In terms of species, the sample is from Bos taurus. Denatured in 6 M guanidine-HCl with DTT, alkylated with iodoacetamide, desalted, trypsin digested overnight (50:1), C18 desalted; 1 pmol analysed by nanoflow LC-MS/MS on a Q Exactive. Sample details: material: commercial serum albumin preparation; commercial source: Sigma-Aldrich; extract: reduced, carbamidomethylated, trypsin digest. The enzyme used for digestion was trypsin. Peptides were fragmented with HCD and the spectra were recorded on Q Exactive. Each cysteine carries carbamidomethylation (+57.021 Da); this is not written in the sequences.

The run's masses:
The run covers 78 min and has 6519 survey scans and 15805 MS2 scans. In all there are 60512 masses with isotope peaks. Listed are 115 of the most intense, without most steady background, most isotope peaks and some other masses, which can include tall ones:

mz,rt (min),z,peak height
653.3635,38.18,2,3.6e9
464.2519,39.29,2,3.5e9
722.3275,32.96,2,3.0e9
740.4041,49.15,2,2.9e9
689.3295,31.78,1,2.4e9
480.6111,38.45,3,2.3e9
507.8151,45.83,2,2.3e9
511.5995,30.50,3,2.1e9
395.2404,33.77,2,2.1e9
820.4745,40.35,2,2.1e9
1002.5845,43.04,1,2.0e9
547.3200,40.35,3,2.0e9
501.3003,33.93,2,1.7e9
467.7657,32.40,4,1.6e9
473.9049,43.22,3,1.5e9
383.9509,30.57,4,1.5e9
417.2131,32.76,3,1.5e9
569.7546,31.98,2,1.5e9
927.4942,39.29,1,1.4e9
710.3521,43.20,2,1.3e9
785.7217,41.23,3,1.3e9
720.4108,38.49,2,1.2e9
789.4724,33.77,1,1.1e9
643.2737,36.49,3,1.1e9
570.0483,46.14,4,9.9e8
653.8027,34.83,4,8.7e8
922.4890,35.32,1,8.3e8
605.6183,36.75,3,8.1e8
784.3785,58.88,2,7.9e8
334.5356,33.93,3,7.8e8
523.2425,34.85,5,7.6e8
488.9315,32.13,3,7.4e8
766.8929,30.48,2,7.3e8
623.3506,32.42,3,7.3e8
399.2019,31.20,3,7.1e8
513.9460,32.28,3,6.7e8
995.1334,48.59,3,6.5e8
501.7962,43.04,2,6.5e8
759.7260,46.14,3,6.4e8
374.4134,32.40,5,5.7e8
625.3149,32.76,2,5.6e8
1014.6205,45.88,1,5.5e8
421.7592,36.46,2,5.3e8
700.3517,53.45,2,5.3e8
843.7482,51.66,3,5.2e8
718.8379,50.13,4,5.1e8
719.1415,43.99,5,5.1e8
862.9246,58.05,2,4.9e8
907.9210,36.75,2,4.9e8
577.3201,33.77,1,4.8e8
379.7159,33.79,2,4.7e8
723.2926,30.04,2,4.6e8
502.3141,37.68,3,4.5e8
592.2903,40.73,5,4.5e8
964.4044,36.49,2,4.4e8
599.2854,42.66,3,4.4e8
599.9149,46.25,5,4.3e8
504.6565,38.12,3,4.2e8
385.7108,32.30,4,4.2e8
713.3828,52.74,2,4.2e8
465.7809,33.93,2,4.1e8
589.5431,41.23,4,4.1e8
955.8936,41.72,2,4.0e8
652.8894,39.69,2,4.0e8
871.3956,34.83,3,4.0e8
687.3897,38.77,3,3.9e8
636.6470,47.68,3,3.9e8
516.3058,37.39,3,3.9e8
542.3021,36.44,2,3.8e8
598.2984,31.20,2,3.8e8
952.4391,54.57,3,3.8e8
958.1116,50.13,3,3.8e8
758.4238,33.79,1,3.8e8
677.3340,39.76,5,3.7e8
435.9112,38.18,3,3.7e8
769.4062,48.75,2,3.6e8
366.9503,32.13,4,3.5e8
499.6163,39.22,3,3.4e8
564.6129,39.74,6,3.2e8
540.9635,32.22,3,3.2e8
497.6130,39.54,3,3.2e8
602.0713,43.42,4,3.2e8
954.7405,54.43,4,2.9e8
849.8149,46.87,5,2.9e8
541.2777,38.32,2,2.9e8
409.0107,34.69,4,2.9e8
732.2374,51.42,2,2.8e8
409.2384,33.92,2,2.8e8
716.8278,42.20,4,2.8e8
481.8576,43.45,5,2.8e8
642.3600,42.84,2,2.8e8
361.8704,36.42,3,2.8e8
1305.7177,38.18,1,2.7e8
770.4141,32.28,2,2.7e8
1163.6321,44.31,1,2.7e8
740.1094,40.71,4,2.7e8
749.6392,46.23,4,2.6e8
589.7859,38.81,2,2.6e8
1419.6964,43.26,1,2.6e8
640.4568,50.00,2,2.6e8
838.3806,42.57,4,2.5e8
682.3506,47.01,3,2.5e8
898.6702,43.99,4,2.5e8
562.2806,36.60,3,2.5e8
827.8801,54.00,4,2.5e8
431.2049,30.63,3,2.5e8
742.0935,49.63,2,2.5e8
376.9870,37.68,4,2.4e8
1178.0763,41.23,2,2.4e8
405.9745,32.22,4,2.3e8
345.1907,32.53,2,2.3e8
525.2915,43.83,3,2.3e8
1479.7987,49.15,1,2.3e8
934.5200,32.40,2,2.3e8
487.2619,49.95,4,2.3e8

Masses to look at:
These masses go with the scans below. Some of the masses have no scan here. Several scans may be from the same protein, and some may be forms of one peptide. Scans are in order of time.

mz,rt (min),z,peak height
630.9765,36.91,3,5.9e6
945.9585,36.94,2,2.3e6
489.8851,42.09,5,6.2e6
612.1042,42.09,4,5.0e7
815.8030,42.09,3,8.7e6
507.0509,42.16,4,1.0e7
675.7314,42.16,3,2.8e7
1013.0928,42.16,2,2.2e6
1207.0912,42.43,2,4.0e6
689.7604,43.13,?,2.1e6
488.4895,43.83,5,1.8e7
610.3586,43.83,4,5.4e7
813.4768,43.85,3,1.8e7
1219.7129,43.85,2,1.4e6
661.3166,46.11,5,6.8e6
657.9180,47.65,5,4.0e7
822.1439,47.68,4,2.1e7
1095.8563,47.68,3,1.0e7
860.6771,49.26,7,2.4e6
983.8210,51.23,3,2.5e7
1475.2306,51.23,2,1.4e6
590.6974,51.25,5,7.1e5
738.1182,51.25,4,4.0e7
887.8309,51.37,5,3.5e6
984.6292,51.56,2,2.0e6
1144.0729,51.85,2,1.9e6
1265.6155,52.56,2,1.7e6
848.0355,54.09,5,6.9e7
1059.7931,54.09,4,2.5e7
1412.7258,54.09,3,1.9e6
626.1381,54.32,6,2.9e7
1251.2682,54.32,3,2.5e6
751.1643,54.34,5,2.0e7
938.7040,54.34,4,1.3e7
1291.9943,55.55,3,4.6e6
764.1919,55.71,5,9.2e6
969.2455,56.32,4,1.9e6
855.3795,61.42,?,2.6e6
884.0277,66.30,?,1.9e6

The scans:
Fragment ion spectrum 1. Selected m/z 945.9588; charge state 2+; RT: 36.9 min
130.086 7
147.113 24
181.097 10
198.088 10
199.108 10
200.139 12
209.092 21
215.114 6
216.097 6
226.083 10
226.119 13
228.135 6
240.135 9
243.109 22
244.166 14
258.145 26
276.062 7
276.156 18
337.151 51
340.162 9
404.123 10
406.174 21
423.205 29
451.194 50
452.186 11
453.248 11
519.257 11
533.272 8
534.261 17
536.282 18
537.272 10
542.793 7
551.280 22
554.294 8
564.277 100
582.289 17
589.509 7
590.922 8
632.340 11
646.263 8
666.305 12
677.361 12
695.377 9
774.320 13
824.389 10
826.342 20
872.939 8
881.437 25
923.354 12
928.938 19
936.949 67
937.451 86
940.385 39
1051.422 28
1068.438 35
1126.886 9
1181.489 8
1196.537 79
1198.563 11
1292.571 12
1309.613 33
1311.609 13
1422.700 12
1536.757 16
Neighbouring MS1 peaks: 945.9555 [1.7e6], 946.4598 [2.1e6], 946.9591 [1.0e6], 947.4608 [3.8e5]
Likeliest peptide: EPQNLIKQNCDQFEK - almost certain
From: Albumin (ALB, P02769)
Annotated peaks: 130.09 is y1-NH3; 147.11 is y1; 199.11 is a2; 200.14 is int. NL-CO; 209.09 is b2-H2O; 215.11 is int. QN-CO; 226.12 is int. PQ; 228.14 is int. NL; 243.11 is int. QN; 258.15 is y2-H2O; 276.16 is y2; 337.15 is b3-H2O; 340.16 is int. PQN; 404.12 is int. CDQ; 451.19 is b4-H2O; 452.19 is b4-NH3; 453.25 is int. PQNL; 533.27 is y4-H2O; 534.26 is y4-NH3; 551.28 is y4; 554.29 is a5; 564.28 is b5-H2O; 582.29 is b5; 666.31 is y5; 677.36 is b6-H2O; 695.38 is b6; 824.39 is y13-NH3^2+; 826.34 is y6; 881.44 is y14^2+; 923.35 is y7-NH3; 936.95 is parent-H2O^2+; 937.45 is parent-NH3^2+; 940.39 is y7; 1051.42 is y8-NH3; 1068.44 is y8; 1196.54 is y9; 1292.57 is y10-NH3; 1309.61 is y10; 1422.70 is y11; 1536.76 is y12

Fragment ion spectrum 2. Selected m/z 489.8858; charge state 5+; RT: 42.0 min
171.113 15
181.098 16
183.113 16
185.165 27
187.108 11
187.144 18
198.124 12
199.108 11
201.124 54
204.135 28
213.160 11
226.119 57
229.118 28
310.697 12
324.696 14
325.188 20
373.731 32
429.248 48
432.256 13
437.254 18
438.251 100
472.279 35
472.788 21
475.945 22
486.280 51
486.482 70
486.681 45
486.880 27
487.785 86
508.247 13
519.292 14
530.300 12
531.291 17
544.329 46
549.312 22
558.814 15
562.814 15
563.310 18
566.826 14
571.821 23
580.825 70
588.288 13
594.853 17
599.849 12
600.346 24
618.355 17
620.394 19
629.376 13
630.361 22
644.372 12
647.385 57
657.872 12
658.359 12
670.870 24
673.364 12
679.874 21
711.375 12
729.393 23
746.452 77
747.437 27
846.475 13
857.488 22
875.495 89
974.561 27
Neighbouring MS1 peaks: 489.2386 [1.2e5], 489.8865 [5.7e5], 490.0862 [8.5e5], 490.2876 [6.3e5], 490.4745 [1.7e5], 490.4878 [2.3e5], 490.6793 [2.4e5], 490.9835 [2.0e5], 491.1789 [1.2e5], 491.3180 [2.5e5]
Likeliest peptide: YTRKVPQVSTPTLVEVSRSLGK - almost certain
From: Albumin (ALB, P02769)
Annotated peaks: 171.11 is int. LG; 181.10 is int. TP-H2O; 183.11 is int. SL-H2O; 185.17 is int. LV-CO; 187.11 is y2-NH3; 198.12 is int. PQ-CO; 199.11 is int. TP; 201.12 is int. SL; 204.14 is y2; 213.16 is int. LV; 226.12 is int. PQ; 229.12 is int. VE; 324.70 is b5^2+; 325.19 is int. VPQ; 373.73 is y7^2+; 429.25 is y12^3+; 437.25 is b7^2+; 438.25 is y8^2+; 486.28 is parent-H2O^5+; 486.48 is parent-NH3^5+; 486.68 is parent-NH3^5+ isotope; 486.88 is parent-NH3^5+ 2nd isotope; 487.79 is y9^2+; 530.30 is b9^2+; 544.33 is y10^2+; 549.31 is b4; 571.82 is b10-H2O^2+; 580.83 is b10^2+; 594.85 is y11^2+; 600.35 is b16^3+; 629.38 is y6-H2O; 647.39 is y6; 670.87 is b12-H2O^2+; 679.87 is b12^2+; 746.45 is y7; 857.49 is y8-H2O; 875.50 is y8; 974.56 is y9

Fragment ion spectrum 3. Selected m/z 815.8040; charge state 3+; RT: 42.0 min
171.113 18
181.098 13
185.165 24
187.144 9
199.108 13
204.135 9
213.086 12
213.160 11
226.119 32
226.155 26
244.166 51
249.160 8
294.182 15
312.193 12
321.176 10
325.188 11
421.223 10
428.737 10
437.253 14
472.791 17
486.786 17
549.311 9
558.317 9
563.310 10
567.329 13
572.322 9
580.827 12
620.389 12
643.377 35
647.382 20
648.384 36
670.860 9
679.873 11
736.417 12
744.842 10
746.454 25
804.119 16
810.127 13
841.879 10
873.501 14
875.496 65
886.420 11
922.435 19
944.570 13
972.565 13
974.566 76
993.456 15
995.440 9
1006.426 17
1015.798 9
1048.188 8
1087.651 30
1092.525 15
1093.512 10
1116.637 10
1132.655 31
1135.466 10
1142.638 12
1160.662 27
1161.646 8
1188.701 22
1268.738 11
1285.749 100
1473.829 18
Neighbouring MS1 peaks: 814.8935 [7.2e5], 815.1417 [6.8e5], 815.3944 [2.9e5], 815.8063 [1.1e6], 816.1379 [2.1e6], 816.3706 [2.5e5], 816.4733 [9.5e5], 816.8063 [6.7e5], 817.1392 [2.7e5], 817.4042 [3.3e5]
Same neutral mass as scan 2, at another charge and at about the same time. Recurring here: scan 2's b7^2+, b10^2+, b12^2+, y2, y6, y7, y8 and y9.
Likeliest peptide: YTRKVPQVSTPTLVEVSRSLGK - almost certain
From: Albumin (ALB, P02769)
Annotated peaks: 171.11 is int. LG; 181.10 is int. TP-H2O; 185.17 is int. LV-CO; 199.11 is int. TP; 204.14 is y2; 213.16 is int. LV; 226.12 is int. PQ; 294.18 is int. PTL-H2O; 312.19 is int. PTL; 325.19 is int. VPQ; 421.22 is b3; 428.74 is b7-NH3^2+; 437.25 is b7^2+; 486.79 is b8^2+; 549.31 is b4; 580.83 is b10^2+; 620.39 is a5; 643.38 is y12^2+; 647.38 is y6; 648.38 is b5; 679.87 is b12^2+; 736.42 is b13^2+; 746.45 is y7; 810.13 is parent-NH3^3+; 873.50 is b7; 875.50 is y8; 944.57 is a8; 972.57 is b8; 974.57 is y9; 1087.65 is y10; 1132.66 is y21-H2O^2+; 1142.64 is b10-H2O; 1188.70 is y11; 1285.75 is y12; 1473.83 is y14

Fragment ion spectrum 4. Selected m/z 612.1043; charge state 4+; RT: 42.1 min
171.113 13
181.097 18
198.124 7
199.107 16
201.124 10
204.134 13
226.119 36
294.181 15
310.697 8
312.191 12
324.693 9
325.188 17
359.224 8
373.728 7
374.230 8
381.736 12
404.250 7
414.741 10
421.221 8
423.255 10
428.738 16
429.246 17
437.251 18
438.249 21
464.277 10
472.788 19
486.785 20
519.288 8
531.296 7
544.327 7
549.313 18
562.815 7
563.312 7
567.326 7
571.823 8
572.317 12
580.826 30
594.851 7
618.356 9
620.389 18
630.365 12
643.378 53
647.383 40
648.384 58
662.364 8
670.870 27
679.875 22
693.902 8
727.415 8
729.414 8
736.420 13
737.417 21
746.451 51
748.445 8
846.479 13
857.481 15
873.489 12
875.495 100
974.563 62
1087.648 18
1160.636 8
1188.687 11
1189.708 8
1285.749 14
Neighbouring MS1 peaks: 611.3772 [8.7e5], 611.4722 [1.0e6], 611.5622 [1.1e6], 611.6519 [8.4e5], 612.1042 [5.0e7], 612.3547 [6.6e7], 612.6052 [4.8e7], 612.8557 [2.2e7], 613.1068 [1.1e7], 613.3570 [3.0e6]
The same neutral mass as scan 3, at another charge and at about the same time. Shared peaks include that scan's y6, y7, y8, y9, y10, y11, y12 and y12^2+.
Likeliest peptide: YTRKVPQVSTPTLVEVSRSLGK - almost certain
From: Albumin (ALB, P02769)
Annotated peaks: 171.11 is int. LG; 181.10 is int. TP-H2O; 198.12 is int. PQ-CO; 199.11 is int. TP; 201.12 is int. SL; 204.13 is y2; 226.12 is int. PQ; 294.18 is int. PTL-H2O; 312.19 is int. PTL; 324.69 is b5^2+; 325.19 is int. VPQ; 373.73 is y7^2+; 404.25 is y4; 421.22 is b3; 428.74 is b7-NH3^2+; 437.25 is b7^2+; 438.25 is y8^2+; 486.79 is b8^2+; 544.33 is y10^2+; 549.31 is b4; 571.82 is b10-H2O^2+; 572.32 is b10-NH3^2+; 580.83 is b10^2+; 594.85 is y11^2+; 620.39 is a5; 630.37 is b5-H2O; 643.38 is y12^2+; 647.38 is y6; 648.38 is b5; 670.87 is b12-H2O^2+; 679.88 is b12^2+; 693.90 is y13^2+; 736.42 is b13^2+; 737.42 is y14^2+; 746.45 is y7; 857.48 is y8-H2O; 873.49 is b7; 875.50 is y8; 974.56 is y9; 1087.65 is y10; 1160.64 is b10; 1188.69 is y11; 1285.75 is y12

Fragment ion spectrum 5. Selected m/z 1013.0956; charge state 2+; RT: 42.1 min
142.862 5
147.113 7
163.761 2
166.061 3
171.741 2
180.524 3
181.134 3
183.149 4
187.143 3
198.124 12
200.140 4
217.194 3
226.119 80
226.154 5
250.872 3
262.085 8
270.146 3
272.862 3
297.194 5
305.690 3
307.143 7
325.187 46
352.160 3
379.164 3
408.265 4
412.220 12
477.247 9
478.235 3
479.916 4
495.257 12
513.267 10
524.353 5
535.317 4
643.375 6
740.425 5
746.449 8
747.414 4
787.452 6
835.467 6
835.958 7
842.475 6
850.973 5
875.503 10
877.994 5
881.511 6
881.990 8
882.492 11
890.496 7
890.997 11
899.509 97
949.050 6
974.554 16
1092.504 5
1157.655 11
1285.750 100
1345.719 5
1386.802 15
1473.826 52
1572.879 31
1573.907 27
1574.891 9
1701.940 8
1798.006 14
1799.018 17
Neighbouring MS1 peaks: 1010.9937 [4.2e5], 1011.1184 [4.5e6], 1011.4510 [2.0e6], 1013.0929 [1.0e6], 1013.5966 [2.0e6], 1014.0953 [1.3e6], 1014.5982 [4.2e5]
Relative to scan 4, the neutral mass is about 420.21 Da lighter. The peaks in common include that scan's y7, y8, y9, y12 and y12^2+. Moved by the same mass: scan 4's b10 to 740.43 (b7 here).
Likeliest peptide: KVPQVSTPTLVEVSRSLGK - almost certain
From: Albumin (ALB, P02769)
Annotated peaks: 147.11 is y1; 198.12 is int. PQ-CO; 226.12 is int. PQ; 325.19 is int. VPQ; 412.22 is int. PQVS; 513.27 is int. PQVST; 535.32 is b5-NH3; 643.38 is y12^2+; 740.43 is b7; 746.45 is y7; 842.48 is y16-NH3^2+; 850.97 is y16^2+; 875.50 is y8; 890.50 is y17-H2O^2+; 891.00 is y17-NH3^2+; 899.51 is y17^2+; 949.05 is y18^2+; 974.55 is y9; 1285.75 is y12; 1386.80 is y13; 1473.83 is y14; 1572.88 is y15; 1798.01 is y17; 1799.02 is y17 isotope

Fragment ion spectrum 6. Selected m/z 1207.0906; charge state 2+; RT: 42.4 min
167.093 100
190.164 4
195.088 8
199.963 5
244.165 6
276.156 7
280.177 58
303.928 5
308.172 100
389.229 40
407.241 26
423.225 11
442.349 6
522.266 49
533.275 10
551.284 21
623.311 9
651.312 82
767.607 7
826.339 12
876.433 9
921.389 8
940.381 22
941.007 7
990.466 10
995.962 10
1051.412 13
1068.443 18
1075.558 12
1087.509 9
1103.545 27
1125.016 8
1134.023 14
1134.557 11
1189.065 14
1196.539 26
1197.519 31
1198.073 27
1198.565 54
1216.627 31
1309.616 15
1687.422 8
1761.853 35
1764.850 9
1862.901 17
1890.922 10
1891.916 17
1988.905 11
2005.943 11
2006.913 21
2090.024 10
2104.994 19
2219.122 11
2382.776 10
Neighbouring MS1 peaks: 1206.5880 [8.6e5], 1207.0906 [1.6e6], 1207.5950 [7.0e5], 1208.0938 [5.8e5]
Likeliest peptide: none found

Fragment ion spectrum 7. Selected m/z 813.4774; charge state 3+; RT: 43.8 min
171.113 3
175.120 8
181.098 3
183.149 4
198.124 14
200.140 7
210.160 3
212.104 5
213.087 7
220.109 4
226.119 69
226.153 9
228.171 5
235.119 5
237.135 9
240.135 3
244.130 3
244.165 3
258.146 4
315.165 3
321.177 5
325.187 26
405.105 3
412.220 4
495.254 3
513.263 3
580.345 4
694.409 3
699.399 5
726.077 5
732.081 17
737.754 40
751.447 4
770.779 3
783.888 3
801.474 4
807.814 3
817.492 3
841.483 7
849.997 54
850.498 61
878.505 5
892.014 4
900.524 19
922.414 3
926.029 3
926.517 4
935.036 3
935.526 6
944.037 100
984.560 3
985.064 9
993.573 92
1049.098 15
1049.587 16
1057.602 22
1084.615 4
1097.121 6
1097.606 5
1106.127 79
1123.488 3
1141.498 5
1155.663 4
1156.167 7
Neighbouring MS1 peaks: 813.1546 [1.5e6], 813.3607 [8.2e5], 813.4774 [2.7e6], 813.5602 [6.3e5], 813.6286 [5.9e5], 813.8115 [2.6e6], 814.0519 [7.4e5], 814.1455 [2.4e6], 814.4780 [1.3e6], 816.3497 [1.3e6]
Relative to scan 5, this peptide measures about 413.23 Da heavier. Moved by the same mass, divided by the ion's charge: that scan's y12^2+ to 850.00 (y16^2+ here), y16^2+ to 1057.60 (y20^2+ here), y17^2+ to 1106.13 (y21^2+ here), y18^2+ to 1155.66 (y22^2+ here).
Likeliest peptide: KVPQVSTPTLVEVSRSLGKVGTR - almost certain
From: Albumin (ALB, P02769)
Annotated peaks: 171.11 is int. LG; 175.12 is y1; 198.12 is int. PQ-CO; 210.16 is b2-H2O; 226.12 is int. PQ; 228.17 is b2; 240.14 is int. SLG-H2O; 258.15 is int. SLG; 315.17 is int. QVS; 325.19 is int. VPQ; 412.22 is int. PQVS; 580.35 is y11^2+; 694.41 is y13^2+; 737.75 is y21^3+; 770.78 is y22^3+; 801.47 is y15^2+; 817.49 is y8; 841.48 is y16-NH3^2+; 850.00 is y16^2+; 850.50 is y16^2+ isotope; 892.01 is y17-NH3^2+; 900.52 is y17^2+; 935.04 is y18-H2O^2+; 935.53 is y18-NH3^2+; 944.04 is y18^2+; 984.56 is y19-H2O^2+; 985.06 is y19-NH3^2+; 993.57 is y19^2+; 1049.10 is y20-NH3^2+; 1057.60 is y20^2+; 1097.12 is y21-H2O^2+; 1106.13 is y21^2+; 1155.66 is y22^2+; 1156.17 is y22^2+ isotope

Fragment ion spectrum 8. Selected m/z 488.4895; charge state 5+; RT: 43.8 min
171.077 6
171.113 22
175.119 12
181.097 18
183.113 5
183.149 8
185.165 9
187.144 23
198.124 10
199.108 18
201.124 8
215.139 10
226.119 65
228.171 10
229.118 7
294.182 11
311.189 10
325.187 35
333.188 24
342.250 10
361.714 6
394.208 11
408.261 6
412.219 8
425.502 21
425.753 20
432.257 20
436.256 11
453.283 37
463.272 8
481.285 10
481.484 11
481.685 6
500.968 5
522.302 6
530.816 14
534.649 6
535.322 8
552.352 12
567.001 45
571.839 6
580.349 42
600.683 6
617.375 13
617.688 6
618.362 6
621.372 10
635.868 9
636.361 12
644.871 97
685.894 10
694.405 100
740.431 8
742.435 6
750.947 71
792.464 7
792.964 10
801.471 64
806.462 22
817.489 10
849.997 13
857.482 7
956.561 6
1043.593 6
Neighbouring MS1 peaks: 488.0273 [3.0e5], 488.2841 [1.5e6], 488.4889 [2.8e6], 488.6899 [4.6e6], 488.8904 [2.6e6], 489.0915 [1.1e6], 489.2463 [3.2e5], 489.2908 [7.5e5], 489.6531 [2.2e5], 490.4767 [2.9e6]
Same neutral mass as scan 7, at another charge and at about the same time. Shared peaks include scan 7's b2, y1, y8, y11^2+, y13^2+, y15^2+ and y16^2+.
Likeliest peptide: KVPQVSTPTLVEVSRSLGKVGTR - almost certain
From: Albumin (ALB, P02769)
Annotated peaks: 171.11 is int. LG; 175.12 is y1; 181.10 is int. TP-H2O; 183.11 is int. SL-H2O; 187.14 is int. TL-CO; 198.12 is int. PQ-CO; 199.11 is int. TP; 201.12 is int. SL; 215.14 is int. TL; 226.12 is int. PQ; 228.17 is b2; 229.12 is int. VE; 311.19 is b6-H2O^2+; 325.19 is int. VPQ; 333.19 is y3; 361.71 is b7-H2O^2+; 412.22 is int. PQVS; 432.26 is y4; 436.26 is b4-NH3; 453.28 is b4; 463.27 is y13^3+; 500.97 is y14^3+; 522.30 is y10-NH3^2+; 530.82 is y10^2+; 534.65 is y15^3+; 535.32 is b5-NH3; 552.35 is b5; 567.00 is y16^3+; 571.84 is y11-NH3^2+; 580.35 is y11^2+; 600.68 is y17^3+; 617.38 is y6; 621.37 is b6-H2O; 635.87 is y12-H2O^2+; 636.36 is y12-NH3^2+; 644.87 is y12^2+; 685.89 is y13-NH3^2+; 694.41 is y13^2+; 740.43 is b7; 742.44 is y14-NH3^2+; 750.95 is y14^2+; 792.46 is y15-H2O^2+; 792.96 is y15-NH3^2+; 801.47 is y15^2+; 817.49 is y8; 850.00 is y16^2+; 956.56 is y9-NH3; 1043.59 is y10-NH3

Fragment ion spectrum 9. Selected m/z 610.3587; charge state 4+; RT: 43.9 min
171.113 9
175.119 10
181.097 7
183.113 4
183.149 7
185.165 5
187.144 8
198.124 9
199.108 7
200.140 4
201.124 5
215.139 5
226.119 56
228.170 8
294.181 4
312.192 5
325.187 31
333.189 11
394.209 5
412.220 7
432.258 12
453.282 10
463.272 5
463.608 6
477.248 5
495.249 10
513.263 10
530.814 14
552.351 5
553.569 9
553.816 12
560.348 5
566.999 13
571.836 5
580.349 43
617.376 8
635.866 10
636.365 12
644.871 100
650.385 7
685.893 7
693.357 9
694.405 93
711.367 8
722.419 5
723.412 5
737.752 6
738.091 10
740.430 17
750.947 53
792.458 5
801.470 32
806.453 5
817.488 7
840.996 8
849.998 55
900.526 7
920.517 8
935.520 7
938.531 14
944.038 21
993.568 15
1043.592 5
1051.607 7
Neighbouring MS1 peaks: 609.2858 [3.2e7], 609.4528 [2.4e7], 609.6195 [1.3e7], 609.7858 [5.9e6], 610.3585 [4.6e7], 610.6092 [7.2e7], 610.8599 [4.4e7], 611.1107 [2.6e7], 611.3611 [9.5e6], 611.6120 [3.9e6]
Same neutral mass as scan 7, at another charge and at about the same time. The peaks in common include scan 7's y11^2+, y13^2+, y15^2+, y16^2+, y17^2+, y18^2+, y19^2+ and y21^3+.
Likeliest peptide: KVPQVSTPTLVEVSRSLGKVGTR - almost certain
From: Albumin (ALB, P02769)
Annotated peaks: 171.11 is int. LG; 175.12 is y1; 181.10 is int. TP-H2O; 183.11 is int. SL-H2O; 187.14 is int. TL-CO; 198.12 is int. PQ-CO; 199.11 is int. TP; 201.12 is int. SL; 215.14 is int. TL; 226.12 is int. PQ; 228.17 is b2; 294.18 is int. PTL-H2O; 312.19 is int. PTL; 325.19 is int. VPQ; 333.19 is y3; 412.22 is int. PQVS; 432.26 is y4; 453.28 is b4; 463.27 is y13^3+; 463.61 is y13^3+ isotope; 513.26 is int. PQVST; 530.81 is y10^2+; 552.35 is b5; 553.57 is y21^4+; 553.82 is y21^4+ isotope; 560.35 is y5; 567.00 is y16^3+; 571.84 is y11-NH3^2+; 580.35 is y11^2+; 617.38 is y6; 635.87 is y12-H2O^2+; 636.37 is y12-H2O^2+ isotope; 644.87 is y12^2+; 685.89 is y13-NH3^2+; 694.41 is y13^2+; 722.42 is b7-H2O; 737.75 is y21^3+; 738.09 is y21^3+ isotope; 740.43 is b7; 750.95 is y14^2+; 792.46 is y15-H2O^2+; 801.47 is y15^2+; 817.49 is y8; 841.00 is y16-H2O^2+; 850.00 is y16^2+; 900.53 is y17^2+; 920.52 is b9-H2O; 935.52 is y18-NH3^2+; 938.53 is b9; 944.04 is y18^2+; 993.57 is y19^2+; 1043.59 is y10-NH3; 1051.61 is b10

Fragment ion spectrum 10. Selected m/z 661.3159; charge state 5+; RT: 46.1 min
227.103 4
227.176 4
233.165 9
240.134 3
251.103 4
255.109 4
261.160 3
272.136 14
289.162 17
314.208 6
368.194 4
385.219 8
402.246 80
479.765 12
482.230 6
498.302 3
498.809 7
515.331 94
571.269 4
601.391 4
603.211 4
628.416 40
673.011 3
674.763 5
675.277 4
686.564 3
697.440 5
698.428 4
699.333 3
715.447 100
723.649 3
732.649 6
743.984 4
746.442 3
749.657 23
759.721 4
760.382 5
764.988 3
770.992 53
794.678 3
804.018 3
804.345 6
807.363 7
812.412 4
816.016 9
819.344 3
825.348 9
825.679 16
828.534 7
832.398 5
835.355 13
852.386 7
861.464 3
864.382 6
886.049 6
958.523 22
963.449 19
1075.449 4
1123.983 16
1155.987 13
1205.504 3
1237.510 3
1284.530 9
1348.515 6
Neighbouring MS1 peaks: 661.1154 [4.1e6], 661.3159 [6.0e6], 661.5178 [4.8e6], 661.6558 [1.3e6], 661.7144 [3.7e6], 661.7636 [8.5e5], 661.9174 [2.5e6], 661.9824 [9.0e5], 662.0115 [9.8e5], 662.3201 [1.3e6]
Likeliest peptide: VGTRCCTKPESERM(ox)PCTEDYLSLILNR as its M+1 isotope - more likely than not; else VGTRCCTKPESERMP(ox)CTEDYLSLILNR as its M+1 isotope - less likely; else VGTRCCTKP(ox)ESERMPCTEDYLSLILNR as its M+1 isotope - less likely
The fragments leave the site open.
From: Albumin (ALB, P02769)
Annotated peaks, taking the likeliest candidate: 227.10 is int. PE; 227.18 is int. LI; 240.13 is b3-H2O; 272.14 is y2-NH3; 289.16 is y2; 314.21 is int. LSL; 385.22 is y3-NH3; 402.25 is y3; 482.23 is b8^2+; 498.30 is y4-NH3; 515.33 is y4; 603.21 is int. PCTED; 628.42 is y5; 697.44 is y6-H2O; 715.45 is y6; 732.65 is b18^3+; 770.99 is b19^3+; 807.36 is a7; 825.35 is b20^3+; 825.68 is b20^3+ isotope; 828.53 is y7; 835.36 is b7; 963.45 is b8; 1155.99 is b19^2+; 1237.51 is b20^2+

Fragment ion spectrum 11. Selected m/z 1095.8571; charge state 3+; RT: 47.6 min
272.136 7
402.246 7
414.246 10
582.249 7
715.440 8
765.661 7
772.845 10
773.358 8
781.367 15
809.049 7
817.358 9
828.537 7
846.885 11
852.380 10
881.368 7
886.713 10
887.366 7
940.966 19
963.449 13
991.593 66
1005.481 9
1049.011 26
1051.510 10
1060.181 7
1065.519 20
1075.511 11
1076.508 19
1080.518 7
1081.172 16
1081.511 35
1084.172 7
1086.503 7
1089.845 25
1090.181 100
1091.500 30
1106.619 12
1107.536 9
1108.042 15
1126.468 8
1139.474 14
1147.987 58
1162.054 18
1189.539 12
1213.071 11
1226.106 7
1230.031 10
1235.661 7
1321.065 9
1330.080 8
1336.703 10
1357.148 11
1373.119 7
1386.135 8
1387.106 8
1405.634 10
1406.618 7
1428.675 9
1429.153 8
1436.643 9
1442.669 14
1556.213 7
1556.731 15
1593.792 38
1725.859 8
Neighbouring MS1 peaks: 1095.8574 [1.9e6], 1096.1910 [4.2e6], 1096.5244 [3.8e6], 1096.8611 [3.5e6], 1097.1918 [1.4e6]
Likeliest peptide: VGTRCCTKPESERMPCTEDYLSLILNR - almost certain
From: Albumin (ALB, P02769)
Annotated peaks: 272.14 is y2-NH3; 402.25 is y3; 414.25 is b4; 715.44 is y6; 772.85 is b13-NH3^2+; 781.37 is b13^2+; 817.36 is b7-H2O; 828.54 is y7; 846.89 is b14^2+; 940.97 is y15^2+; 963.45 is b8; 991.59 is y8; 1005.48 is y16^2+; 1049.01 is y17^2+; 1089.85 is parent-H2O^3+; 1090.18 is parent-NH3^3+; 1106.62 is y9; 1139.47 is b19-NH3^2+; 1147.99 is b19^2+; 1162.05 is y19^2+; 1189.54 is b10; 1226.11 is y20^2+; 1235.66 is y10; 1321.07 is b22-NH3^2+; 1336.70 is y11; 1386.14 is b23^2+; 1405.63 is b12; 1436.64 is y23^2+; 1442.67 is b24^2+; 1556.21 is b26^2+; 1556.73 is y25-NH3^2+; 1593.79 is y13

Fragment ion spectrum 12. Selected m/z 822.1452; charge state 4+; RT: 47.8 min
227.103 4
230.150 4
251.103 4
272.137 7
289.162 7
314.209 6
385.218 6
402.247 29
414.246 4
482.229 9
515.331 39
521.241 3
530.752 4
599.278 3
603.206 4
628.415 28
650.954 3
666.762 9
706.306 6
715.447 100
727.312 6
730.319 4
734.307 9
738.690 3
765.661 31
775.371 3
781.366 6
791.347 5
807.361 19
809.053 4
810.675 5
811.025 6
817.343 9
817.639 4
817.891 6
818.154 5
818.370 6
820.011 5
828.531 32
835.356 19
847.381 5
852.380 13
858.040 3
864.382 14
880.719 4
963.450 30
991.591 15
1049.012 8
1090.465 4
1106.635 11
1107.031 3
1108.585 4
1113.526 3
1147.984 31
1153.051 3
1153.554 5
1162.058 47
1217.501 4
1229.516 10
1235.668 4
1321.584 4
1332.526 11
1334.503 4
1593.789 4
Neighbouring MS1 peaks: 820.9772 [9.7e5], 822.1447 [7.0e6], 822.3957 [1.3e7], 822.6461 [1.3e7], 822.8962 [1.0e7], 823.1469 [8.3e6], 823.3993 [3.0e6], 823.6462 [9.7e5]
The same neutral mass as scan 11, at another charge and at about the same time. The peaks in common include scan 11's y3, y6, y7, y8, y10, y13, y17^2+ and y19^2+.
Likeliest peptide: VGTRCCTKPESERMPCTEDYLSLILNR - almost certain
From: Albumin (ALB, P02769)
Annotated peaks: 227.10 is int. PE; 230.15 is a3; 272.14 is y2-NH3; 289.16 is y2; 314.21 is int. LSL; 385.22 is y3-NH3; 402.25 is y3; 414.25 is b4; 482.23 is b8^2+; 515.33 is y4; 521.24 is b13^3+; 530.75 is b9^2+; 599.28 is int. PESER; 603.21 is int. PCTED; 628.42 is y5; 715.45 is y6; 727.31 is b18^3+; 730.32 is int. PESERM; 734.31 is b6; 765.66 is b19^3+; 781.37 is b13^2+; 807.36 is a7; 817.34 is b7-H2O; 817.64 is parent-H2O^4+; 817.89 is parent-NH3^4+; 820.01 is b20^3+; 828.53 is y7; 835.36 is b7; 963.45 is b8; 991.59 is y8; 1049.01 is y17^2+; 1090.47 is b18^2+; 1113.53 is y18^2+; 1147.98 is b19^2+; 1153.05 is y19-H2O^2+; 1153.55 is y19-NH3^2+; 1162.06 is y19^2+; 1229.52 is b20^2+; 1235.67 is y10; 1593.79 is y13

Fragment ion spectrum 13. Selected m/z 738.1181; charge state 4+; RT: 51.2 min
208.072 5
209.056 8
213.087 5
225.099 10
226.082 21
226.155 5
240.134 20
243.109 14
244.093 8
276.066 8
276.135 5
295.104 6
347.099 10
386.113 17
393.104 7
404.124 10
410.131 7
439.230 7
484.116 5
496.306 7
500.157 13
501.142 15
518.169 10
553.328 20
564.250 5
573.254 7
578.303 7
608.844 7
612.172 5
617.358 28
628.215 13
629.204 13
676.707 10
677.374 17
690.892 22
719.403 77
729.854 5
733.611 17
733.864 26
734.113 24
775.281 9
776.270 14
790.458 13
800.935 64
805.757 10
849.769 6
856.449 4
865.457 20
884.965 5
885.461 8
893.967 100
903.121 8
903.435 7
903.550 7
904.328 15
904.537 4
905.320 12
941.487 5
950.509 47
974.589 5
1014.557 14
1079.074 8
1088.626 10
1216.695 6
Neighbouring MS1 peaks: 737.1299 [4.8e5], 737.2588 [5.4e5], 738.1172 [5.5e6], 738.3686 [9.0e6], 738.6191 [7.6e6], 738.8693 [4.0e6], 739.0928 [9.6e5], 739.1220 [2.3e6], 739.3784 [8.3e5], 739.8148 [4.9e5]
Likeliest peptide: QNCDQFEKLGEYGFQNALIVRYTR - almost certain
From: Albumin (ALB, P02769)
Annotated peaks: 225.10 is b2-H2O; 226.08 is b2-NH3; 243.11 is b2; 244.09 is int. DQ; 276.07 is int. CD; 276.14 is int. QF; 386.11 is b3-NH3; 404.12 is int. CDQ; 439.23 is y3; 496.31 is y8^2+; 500.16 is b4-H2O; 501.14 is b4-NH3; 518.17 is b4; 553.33 is y9^2+; 573.25 is b9-H2O^2+; 578.30 is y4-NH3; 608.84 is y10-NH3^2+; 617.36 is y10^2+; 628.22 is b5-H2O; 629.20 is b5-NH3; 676.71 is y17^3+; 677.37 is y5-NH3; 690.89 is y11^2+; 719.40 is y12^2+; 733.61 is parent-H2O^4+; 733.86 is parent-NH3^4+; 734.11 is parent-NH3^4+ isotope; 775.28 is b6-H2O; 776.27 is b6-NH3; 790.46 is y6-NH3; 800.94 is y13^2+; 849.77 is y21^3+; 856.45 is y14-H2O^2+; 865.46 is y14^2+; 884.97 is y15-H2O^2+; 885.46 is y15-NH3^2+; 893.97 is y15^2+; 903.12 is y22^3+; 903.55 is y7-NH3; 904.33 is b7-H2O; 905.32 is b7-NH3; 950.51 is y16^2+; 974.59 is y8-NH3; 1014.56 is y17^2+; 1079.07 is y18^2+; 1088.63 is y9-NH3

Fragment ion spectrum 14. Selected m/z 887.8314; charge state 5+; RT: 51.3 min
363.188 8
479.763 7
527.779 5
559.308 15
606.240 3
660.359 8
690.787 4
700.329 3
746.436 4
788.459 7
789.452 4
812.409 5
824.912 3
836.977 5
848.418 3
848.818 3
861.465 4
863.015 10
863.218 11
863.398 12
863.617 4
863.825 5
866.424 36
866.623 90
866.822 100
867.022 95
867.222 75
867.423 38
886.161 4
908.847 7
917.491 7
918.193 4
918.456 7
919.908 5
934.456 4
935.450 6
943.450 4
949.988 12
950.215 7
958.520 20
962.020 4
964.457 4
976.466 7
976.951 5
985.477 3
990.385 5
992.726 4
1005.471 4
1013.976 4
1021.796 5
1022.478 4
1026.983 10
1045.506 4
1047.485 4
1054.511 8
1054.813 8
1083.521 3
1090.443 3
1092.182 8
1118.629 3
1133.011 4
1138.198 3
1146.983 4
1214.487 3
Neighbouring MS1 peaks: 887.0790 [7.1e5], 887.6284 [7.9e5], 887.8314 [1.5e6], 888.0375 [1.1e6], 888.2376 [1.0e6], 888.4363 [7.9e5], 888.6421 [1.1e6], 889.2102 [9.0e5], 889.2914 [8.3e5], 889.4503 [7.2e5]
Likeliest peptide: CCTK(ac)PESERMPCTEDYLSLILNRLCVLHEKTPVSEK - about even
From: Albumin (ALB, P02769), if the peptide is right
Annotated peaks: 363.19 is y3; 527.78 is y9^2+; 559.31 is y5; 660.36 is y6; 788.46 is y7; 917.49 is y8; 962.02 is y16^2+; 1118.63 is y19^2+

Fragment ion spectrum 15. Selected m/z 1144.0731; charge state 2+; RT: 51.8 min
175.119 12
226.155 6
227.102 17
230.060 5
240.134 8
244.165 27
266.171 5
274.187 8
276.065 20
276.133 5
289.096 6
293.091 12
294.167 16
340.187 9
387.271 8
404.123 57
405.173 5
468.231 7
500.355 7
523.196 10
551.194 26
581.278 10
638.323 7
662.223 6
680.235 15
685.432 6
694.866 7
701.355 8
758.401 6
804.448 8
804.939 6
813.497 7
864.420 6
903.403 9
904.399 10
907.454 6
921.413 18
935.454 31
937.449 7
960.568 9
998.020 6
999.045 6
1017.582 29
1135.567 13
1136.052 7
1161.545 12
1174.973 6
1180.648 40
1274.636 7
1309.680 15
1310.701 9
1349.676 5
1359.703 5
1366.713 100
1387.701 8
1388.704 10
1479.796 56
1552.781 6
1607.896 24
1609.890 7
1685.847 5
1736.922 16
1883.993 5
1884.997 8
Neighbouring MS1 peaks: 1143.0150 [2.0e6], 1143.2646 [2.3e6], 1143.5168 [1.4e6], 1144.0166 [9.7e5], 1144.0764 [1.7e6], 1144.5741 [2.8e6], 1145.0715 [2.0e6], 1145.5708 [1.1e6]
Likeliest peptide: CDQFEKLGEYGFQNALIVR - almost certain
From: Albumin (ALB, P02769)
Annotated peaks: 175.12 is y1; 274.19 is y2; 276.07 is b2; 276.13 is int. QF; 387.27 is y3; 404.12 is b3; 500.36 is y4; 523.20 is a4; 551.19 is b4; 662.22 is b5-H2O; 680.24 is b5; 685.43 is y6; 804.45 is y14^2+; 813.50 is y7; 903.40 is b7-H2O; 904.40 is b7-H2O isotope; 921.41 is b7; 960.57 is y8; 998.02 is y17-NH3^2+; 1017.58 is y9; 1180.65 is y10; 1309.68 is y11; 1349.68 is y12-NH3; 1366.71 is y12; 1479.80 is y13; 1607.90 is y14; 1736.92 is y15; 1883.99 is y16; 1885.00 is y16 isotope

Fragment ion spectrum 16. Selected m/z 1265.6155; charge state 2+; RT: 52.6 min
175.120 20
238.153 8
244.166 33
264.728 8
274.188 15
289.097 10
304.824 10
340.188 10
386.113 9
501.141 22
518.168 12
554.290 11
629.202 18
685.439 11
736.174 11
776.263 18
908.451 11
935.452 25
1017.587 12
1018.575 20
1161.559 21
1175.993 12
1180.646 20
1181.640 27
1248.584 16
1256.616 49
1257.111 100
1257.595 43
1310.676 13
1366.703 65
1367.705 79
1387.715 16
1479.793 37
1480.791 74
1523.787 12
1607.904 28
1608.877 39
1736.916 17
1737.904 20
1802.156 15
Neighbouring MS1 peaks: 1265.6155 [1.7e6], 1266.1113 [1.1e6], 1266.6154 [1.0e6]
Relative to scan 15, the neutral mass is about 243.08 Da heavier. The peaks in common include that scan's y1, y2 and y6.
Likeliest peptide: QNCDQFEKLGEYGFQ(deam)NALIVR - about even; else QNCDQFEKLGEYGFQNALIVR as its M+1 isotope - less likely
The extra dalton could be deamidation or an isotope peak.
From: Albumin (ALB, P02769)
Annotated peaks, taking the likeliest candidate: 175.12 is y1; 274.19 is y2; 386.11 is b3-NH3; 501.14 is b4-NH3; 518.17 is b4; 629.20 is b5-NH3; 685.44 is y6; 776.26 is b6-NH3; 1018.58 is y9; 1181.64 is y10; 1256.62 is parent-H2O^2+; 1257.11 is parent-NH3^2+; 1310.68 is y11; 1367.71 is y12; 1480.79 is y13; 1608.88 is y14; 1737.90 is y15

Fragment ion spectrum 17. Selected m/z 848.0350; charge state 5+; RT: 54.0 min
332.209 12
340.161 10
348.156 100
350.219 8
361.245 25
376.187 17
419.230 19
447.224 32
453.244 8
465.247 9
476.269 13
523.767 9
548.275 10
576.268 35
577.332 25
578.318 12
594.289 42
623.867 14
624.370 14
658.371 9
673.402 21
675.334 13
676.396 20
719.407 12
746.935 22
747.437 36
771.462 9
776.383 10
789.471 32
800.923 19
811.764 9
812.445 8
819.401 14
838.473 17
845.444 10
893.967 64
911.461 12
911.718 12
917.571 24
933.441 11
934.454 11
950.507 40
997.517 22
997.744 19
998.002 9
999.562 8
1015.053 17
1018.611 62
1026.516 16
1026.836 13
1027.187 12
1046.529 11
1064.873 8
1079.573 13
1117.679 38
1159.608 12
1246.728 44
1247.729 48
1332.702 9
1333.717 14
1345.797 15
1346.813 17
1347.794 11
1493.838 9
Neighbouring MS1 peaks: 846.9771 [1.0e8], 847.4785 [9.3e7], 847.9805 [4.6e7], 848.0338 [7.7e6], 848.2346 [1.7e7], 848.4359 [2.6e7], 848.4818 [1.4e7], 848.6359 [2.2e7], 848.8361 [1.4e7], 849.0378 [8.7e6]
Against scan 13, the neutral mass is about 1286.70 Da heavier. Recurring here: scan 13's y12^2+, y15^2+ and y16^2+.
Likeliest peptide: HLVDEPQNLIKQNCDQFEKLGEYGFQNALIVRYTR - highly likely
From: Albumin (ALB, P02769)
Annotated peaks: 332.21 is b3-H2O; 340.16 is int. PQN; 350.22 is b3; 453.24 is int. PQNL; 465.25 is b4; 523.77 is b9^2+; 594.29 is b5; 676.40 is y5-H2O; 719.41 is y12^2+; 789.47 is y6-H2O; 819.40 is b7; 893.97 is y15^2+; 933.44 is b8; 950.51 is y16^2+; 1026.52 is y25^3+; 1046.53 is b9; 1159.61 is b10

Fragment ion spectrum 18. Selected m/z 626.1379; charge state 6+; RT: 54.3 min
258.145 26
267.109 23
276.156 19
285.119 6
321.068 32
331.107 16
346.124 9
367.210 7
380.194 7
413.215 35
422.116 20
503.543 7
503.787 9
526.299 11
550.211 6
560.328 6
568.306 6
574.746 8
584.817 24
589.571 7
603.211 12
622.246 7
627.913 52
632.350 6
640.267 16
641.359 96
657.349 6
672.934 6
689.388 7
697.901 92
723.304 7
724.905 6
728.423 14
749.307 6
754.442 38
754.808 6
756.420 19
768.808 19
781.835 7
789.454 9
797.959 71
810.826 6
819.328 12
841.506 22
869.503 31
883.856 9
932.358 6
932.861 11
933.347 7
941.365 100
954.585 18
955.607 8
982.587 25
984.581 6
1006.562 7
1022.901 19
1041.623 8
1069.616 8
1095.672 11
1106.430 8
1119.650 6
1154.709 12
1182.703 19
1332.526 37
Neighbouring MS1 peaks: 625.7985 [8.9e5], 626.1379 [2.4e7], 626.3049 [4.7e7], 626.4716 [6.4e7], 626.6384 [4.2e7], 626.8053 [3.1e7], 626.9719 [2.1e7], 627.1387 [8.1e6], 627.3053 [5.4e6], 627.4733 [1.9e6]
Likeliest peptide: CCTKPESERMPCTEDYLSLILNRLCVLHEK - almost certain
From: Albumin (ALB, P02769)
Annotated peaks: 258.15 is y2-H2O; 267.11 is int. HE; 276.16 is y2; 321.07 is b2; 346.12 is int. ESE; 380.19 is int. LHE; 413.22 is y3; 422.12 is b3; 526.30 is y4; 550.21 is b4; 574.75 is b9^2+; 584.82 is y9^2+; 589.57 is b14^3+; 603.21 is int. PCTED; 627.91 is b15^3+; 632.35 is y10-H2O^2+; 640.27 is b10^2+; 641.36 is y10^2+; 689.39 is y11-NH3^2+; 697.90 is y11^2+; 754.44 is y12^2+; 768.81 is b12^2+; 797.96 is y13^2+; 810.83 is b13-NH3^2+; 819.33 is b13^2+; 883.86 is b14^2+; 932.36 is b15-H2O^2+; 932.86 is b15-NH3^2+; 941.37 is b15^2+; 1022.90 is b16^2+

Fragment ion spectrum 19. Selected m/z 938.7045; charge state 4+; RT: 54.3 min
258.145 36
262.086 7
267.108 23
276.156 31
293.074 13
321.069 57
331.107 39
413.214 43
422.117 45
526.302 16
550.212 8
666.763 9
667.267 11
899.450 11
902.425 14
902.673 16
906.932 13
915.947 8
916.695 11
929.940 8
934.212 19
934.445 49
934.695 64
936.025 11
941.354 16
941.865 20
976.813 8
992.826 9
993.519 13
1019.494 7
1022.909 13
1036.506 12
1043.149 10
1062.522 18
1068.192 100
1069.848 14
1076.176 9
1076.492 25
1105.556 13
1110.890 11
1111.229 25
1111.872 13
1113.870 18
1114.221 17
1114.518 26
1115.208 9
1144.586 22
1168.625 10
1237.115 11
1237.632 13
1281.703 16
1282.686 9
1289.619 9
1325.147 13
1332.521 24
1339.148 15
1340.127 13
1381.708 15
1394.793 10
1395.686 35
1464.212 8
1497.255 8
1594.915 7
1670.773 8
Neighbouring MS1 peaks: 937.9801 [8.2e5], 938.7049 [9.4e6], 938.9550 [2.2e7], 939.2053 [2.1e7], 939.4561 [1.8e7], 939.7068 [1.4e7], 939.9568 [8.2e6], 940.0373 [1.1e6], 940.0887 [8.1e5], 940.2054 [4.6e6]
Same neutral mass as scan 18, in a different charge state and at about the same time. Recurring here: scan 18's b2, b3, b4, b15^2+, b16^2+, y2, y3 and y4.
Likeliest peptide: CCTKPESERMPCTEDYLSLILNRLCVLHEK - almost certain
From: Albumin (ALB, P02769)
Annotated peaks: 258.15 is y2-H2O; 262.09 is int. CT; 267.11 is int. HE; 276.16 is y2; 293.07 is a2; 321.07 is b2; 413.21 is y3; 422.12 is b3; 526.30 is y4; 550.21 is b4; 934.21 is parent-H2O^4+; 934.45 is parent-NH3^4+; 934.70 is parent-NH3^4+ isotope; 936.03 is y15^2+; 941.35 is b15^2+; 992.83 is y24^3+; 1022.91 is b16^2+; 1043.15 is b25^3+; 1068.19 is y26^3+; 1076.18 is b26^3+; 1110.89 is y27^3+; 1111.23 is y27^3+ isotope; 1113.87 is b27^3+; 1144.59 is y28^3+; 1168.63 is y9; 1237.12 is y20^2+; 1281.70 is y10; 1394.79 is y11; 1594.92 is y13

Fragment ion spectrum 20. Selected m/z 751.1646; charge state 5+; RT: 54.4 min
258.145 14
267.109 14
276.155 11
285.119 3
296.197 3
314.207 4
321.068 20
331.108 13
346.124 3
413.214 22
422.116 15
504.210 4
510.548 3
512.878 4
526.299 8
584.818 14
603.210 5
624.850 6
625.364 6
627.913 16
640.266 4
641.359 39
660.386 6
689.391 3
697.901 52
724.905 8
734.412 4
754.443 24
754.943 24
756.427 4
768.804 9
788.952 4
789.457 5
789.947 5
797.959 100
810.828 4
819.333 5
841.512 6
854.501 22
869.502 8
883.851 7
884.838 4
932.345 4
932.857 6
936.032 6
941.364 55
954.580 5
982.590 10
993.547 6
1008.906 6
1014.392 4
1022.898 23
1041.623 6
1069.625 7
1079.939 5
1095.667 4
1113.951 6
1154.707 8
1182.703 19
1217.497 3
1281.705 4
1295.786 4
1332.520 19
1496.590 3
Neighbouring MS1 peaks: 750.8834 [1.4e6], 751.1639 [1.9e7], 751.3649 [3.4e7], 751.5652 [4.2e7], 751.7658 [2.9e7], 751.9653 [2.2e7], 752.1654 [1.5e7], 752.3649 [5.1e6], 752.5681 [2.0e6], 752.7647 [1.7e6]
Same neutral mass as scan 19, in a different charge state and at about the same time. Shared peaks include scan 19's b3, b15^2+, b16^2+, y2, y3, y4, y10 and y15^2+.
Likeliest peptide: CCTKPESERMPCTEDYLSLILNRLCVLHEK - almost certain
From: Albumin (ALB, P02769)
Annotated peaks: 258.15 is y2-H2O; 267.11 is int. HE; 276.16 is y2; 296.20 is int. LSL-H2O; 314.21 is int. LSL; 321.07 is b2; 346.12 is int. ESE; 413.21 is y3; 422.12 is b3; 512.88 is b12^3+; 526.30 is y4; 584.82 is y9^2+; 603.21 is int. PCTED; 625.36 is y5; 627.91 is b15^3+; 640.27 is b10^2+; 641.36 is y10^2+; 689.39 is y11-NH3^2+; 697.90 is y11^2+; 754.44 is y12^2+; 754.94 is y12^2+ isotope; 768.80 is b12^2+; 788.95 is y13-H2O^2+; 789.46 is y13-H2O^2+ isotope; 797.96 is y13^2+; 819.33 is b13^2+; 854.50 is y14^2+; 883.85 is b14^2+; 932.86 is b15-NH3^2+; 936.03 is y15^2+; 941.36 is b15^2+; 993.55 is y16^2+; 1014.39 is b16-NH3^2+; 1022.90 is b16^2+; 1113.95 is b18-H2O^2+; 1281.71 is y10

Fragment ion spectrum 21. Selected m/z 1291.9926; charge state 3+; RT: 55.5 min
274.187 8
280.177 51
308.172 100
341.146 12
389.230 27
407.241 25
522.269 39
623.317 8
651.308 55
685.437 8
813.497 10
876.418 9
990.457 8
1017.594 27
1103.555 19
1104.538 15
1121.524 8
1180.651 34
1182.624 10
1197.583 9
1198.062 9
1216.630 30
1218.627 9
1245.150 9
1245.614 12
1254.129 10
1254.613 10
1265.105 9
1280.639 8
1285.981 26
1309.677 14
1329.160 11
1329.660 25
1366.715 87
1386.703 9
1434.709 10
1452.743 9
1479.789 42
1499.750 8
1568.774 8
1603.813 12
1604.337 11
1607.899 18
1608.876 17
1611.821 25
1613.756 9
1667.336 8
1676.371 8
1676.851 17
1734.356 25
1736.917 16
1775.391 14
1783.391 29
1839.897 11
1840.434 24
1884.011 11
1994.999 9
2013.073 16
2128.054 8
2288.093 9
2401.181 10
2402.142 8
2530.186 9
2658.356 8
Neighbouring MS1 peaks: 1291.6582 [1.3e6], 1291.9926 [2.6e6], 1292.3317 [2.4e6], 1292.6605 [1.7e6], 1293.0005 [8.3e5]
Likeliest peptide: not identified

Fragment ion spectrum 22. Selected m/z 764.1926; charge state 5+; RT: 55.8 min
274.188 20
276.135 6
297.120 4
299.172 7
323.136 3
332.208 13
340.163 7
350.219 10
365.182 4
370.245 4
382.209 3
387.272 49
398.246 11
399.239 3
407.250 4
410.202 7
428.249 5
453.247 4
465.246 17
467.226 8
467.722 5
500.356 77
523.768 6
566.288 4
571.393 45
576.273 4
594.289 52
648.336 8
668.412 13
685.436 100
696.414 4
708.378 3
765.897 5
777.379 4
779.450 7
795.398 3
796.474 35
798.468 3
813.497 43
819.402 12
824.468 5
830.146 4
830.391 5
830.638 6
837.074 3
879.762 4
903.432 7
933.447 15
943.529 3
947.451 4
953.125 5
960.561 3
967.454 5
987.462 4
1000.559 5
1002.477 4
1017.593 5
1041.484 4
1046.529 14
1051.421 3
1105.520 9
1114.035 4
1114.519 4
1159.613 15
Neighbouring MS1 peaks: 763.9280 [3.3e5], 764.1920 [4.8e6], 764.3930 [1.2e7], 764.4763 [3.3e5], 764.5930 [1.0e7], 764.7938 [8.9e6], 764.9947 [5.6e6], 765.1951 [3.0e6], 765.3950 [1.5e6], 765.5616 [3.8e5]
Against scan 17, the neutral mass is about 419.21 Da lighter. The peaks in common include scan 17's b3, b4, b5, b7, b8, b9, b9^2+ and b10.
Likeliest peptide: HLVDEPQNLIKQN(deam)CDQFEKLGEYGFQNALIVR - more likely than not; else HLVDEPQNLIKQ(deam)NCDQFEKLGEYGFQNALIVR - less likely
The fragments leave the site open.
From: Albumin (ALB, P02769)
Annotated peaks, taking the likeliest candidate: 274.19 is y2; 276.14 is int. QF; 299.17 is int. NAL; 332.21 is b3-H2O; 340.16 is int. PQN; 350.22 is b3; 370.25 is y3-NH3; 387.27 is y3; 407.25 is y7^2+; 410.20 is b7^2+; 428.25 is int. EKLG; 453.25 is int. PQNL; 465.25 is b4; 467.23 is b8^2+; 500.36 is y4; 523.77 is b9^2+; 571.39 is y5; 576.27 is b5-H2O; 594.29 is b5; 668.41 is y6-NH3; 685.44 is y6; 765.90 is b13^2+; 796.47 is y7-NH3; 813.50 is y7; 819.40 is b7; 879.76 is b22^3+; 903.43 is b15^2+; 933.45 is b8; 943.53 is y8-NH3; 953.13 is b24^3+; 960.56 is y8; 967.45 is b16^2+; 1000.56 is y9-NH3; 1017.59 is y9; 1046.53 is b9; 1105.52 is b18^2+; 1159.61 is b10

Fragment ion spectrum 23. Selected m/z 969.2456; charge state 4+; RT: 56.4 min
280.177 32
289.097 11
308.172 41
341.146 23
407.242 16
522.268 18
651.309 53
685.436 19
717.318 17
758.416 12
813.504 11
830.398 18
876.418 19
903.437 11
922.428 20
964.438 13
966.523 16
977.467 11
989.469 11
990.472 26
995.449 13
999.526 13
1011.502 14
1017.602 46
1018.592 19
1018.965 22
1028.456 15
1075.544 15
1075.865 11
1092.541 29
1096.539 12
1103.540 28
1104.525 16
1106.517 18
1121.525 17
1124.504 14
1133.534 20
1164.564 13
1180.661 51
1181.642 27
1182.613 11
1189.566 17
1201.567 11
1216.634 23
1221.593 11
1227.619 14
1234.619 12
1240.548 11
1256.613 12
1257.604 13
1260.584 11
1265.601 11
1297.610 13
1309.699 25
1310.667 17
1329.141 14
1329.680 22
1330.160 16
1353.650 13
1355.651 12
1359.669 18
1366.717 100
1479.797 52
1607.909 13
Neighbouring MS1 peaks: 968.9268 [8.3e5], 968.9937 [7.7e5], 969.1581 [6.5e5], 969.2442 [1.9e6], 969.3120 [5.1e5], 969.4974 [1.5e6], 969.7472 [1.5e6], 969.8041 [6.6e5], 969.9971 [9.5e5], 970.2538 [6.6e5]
Likeliest peptide: no reliable match

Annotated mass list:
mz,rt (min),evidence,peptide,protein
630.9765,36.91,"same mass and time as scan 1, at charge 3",EPQNLIKQNCDQFEK,ALB
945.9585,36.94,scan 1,EPQNLIKQNCDQFEK,ALB
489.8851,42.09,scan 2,YTRKVPQVSTPTLVEVSRSLGK,ALB
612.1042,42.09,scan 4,YTRKVPQVSTPTLVEVSRSLGK,ALB
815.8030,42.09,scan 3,YTRKVPQVSTPTLVEVSRSLGK,ALB
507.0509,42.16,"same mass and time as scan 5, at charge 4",KVPQVSTPTLVEVSRSLGK,ALB
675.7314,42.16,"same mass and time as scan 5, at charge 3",KVPQVSTPTLVEVSRSLGK,ALB
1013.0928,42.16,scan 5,KVPQVSTPTLVEVSRSLGK,ALB
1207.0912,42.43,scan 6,unknown,-
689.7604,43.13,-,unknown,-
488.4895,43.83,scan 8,KVPQVSTPTLVEVSRSLGKVGTR,ALB
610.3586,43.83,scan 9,KVPQVSTPTLVEVSRSLGKVGTR,ALB
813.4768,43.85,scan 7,KVPQVSTPTLVEVSRSLGKVGTR,ALB
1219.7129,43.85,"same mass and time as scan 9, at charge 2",KVPQVSTPTLVEVSRSLGKVGTR,ALB
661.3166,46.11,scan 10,VGTRCCTKPESERM(ox)PCTEDYLSLILNR as its M+1 isotope (site uncertain),ALB
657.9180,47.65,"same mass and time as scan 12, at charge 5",VGTRCCTKPESERMPCTEDYLSLILNR,ALB
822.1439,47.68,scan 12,VGTRCCTKPESERMPCTEDYLSLILNR,ALB
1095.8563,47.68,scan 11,VGTRCCTKPESERMPCTEDYLSLILNR,ALB
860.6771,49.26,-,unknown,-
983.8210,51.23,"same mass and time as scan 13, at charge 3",QNCDQFEKLGEYGFQNALIVRYTR,ALB
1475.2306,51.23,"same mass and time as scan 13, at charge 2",QNCDQFEKLGEYGFQNALIVRYTR,ALB
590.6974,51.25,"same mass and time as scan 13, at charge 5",QNCDQFEKLGEYGFQNALIVRYTR,ALB
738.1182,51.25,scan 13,QNCDQFEKLGEYGFQNALIVRYTR,ALB
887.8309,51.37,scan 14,CCTK(ac)PESERMPCTEDYLSLILNRLCVLHEKTPVSEK (uncertain),"ALB, if the peptide is right"
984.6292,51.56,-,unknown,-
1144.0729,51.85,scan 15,CDQFEKLGEYGFQNALIVR,ALB
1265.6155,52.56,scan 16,QNCDQFEKLGEYGFQ(deam)NALIVR (uncertain),ALB
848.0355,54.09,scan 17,HLVDEPQNLIKQNCDQFEKLGEYGFQNALIVRYTR,ALB
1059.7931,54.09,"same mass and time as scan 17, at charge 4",HLVDEPQNLIKQNCDQFEKLGEYGFQNALIVRYTR,ALB
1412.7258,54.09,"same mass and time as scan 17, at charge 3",HLVDEPQNLIKQNCDQFEKLGEYGFQNALIVRYTR,ALB
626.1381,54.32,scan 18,CCTKPESERMPCTEDYLSLILNRLCVLHEK,ALB
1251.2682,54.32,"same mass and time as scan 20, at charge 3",CCTKPESERMPCTEDYLSLILNRLCVLHEK,ALB
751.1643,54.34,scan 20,CCTKPESERMPCTEDYLSLILNRLCVLHEK,ALB
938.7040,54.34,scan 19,CCTKPESERMPCTEDYLSLILNRLCVLHEK,ALB
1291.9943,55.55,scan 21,unknown,-
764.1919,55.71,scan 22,HLVDEPQNLIKQN(deam)CDQFEKLGEYGFQNALIVR (site uncertain),ALB
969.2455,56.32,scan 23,unknown,-
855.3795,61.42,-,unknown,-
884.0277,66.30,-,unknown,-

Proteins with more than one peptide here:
- Scans 1, 2, 3, 4, 5, 7, 8, 9, 10, 11, 12, 13, 15, 16, 17, 18, 19, 20 and 22: 11 peptides of Albumin (ALB, P02769). These scans cover residues 402-489 of its 607 residues. Scan 14 may belong here too.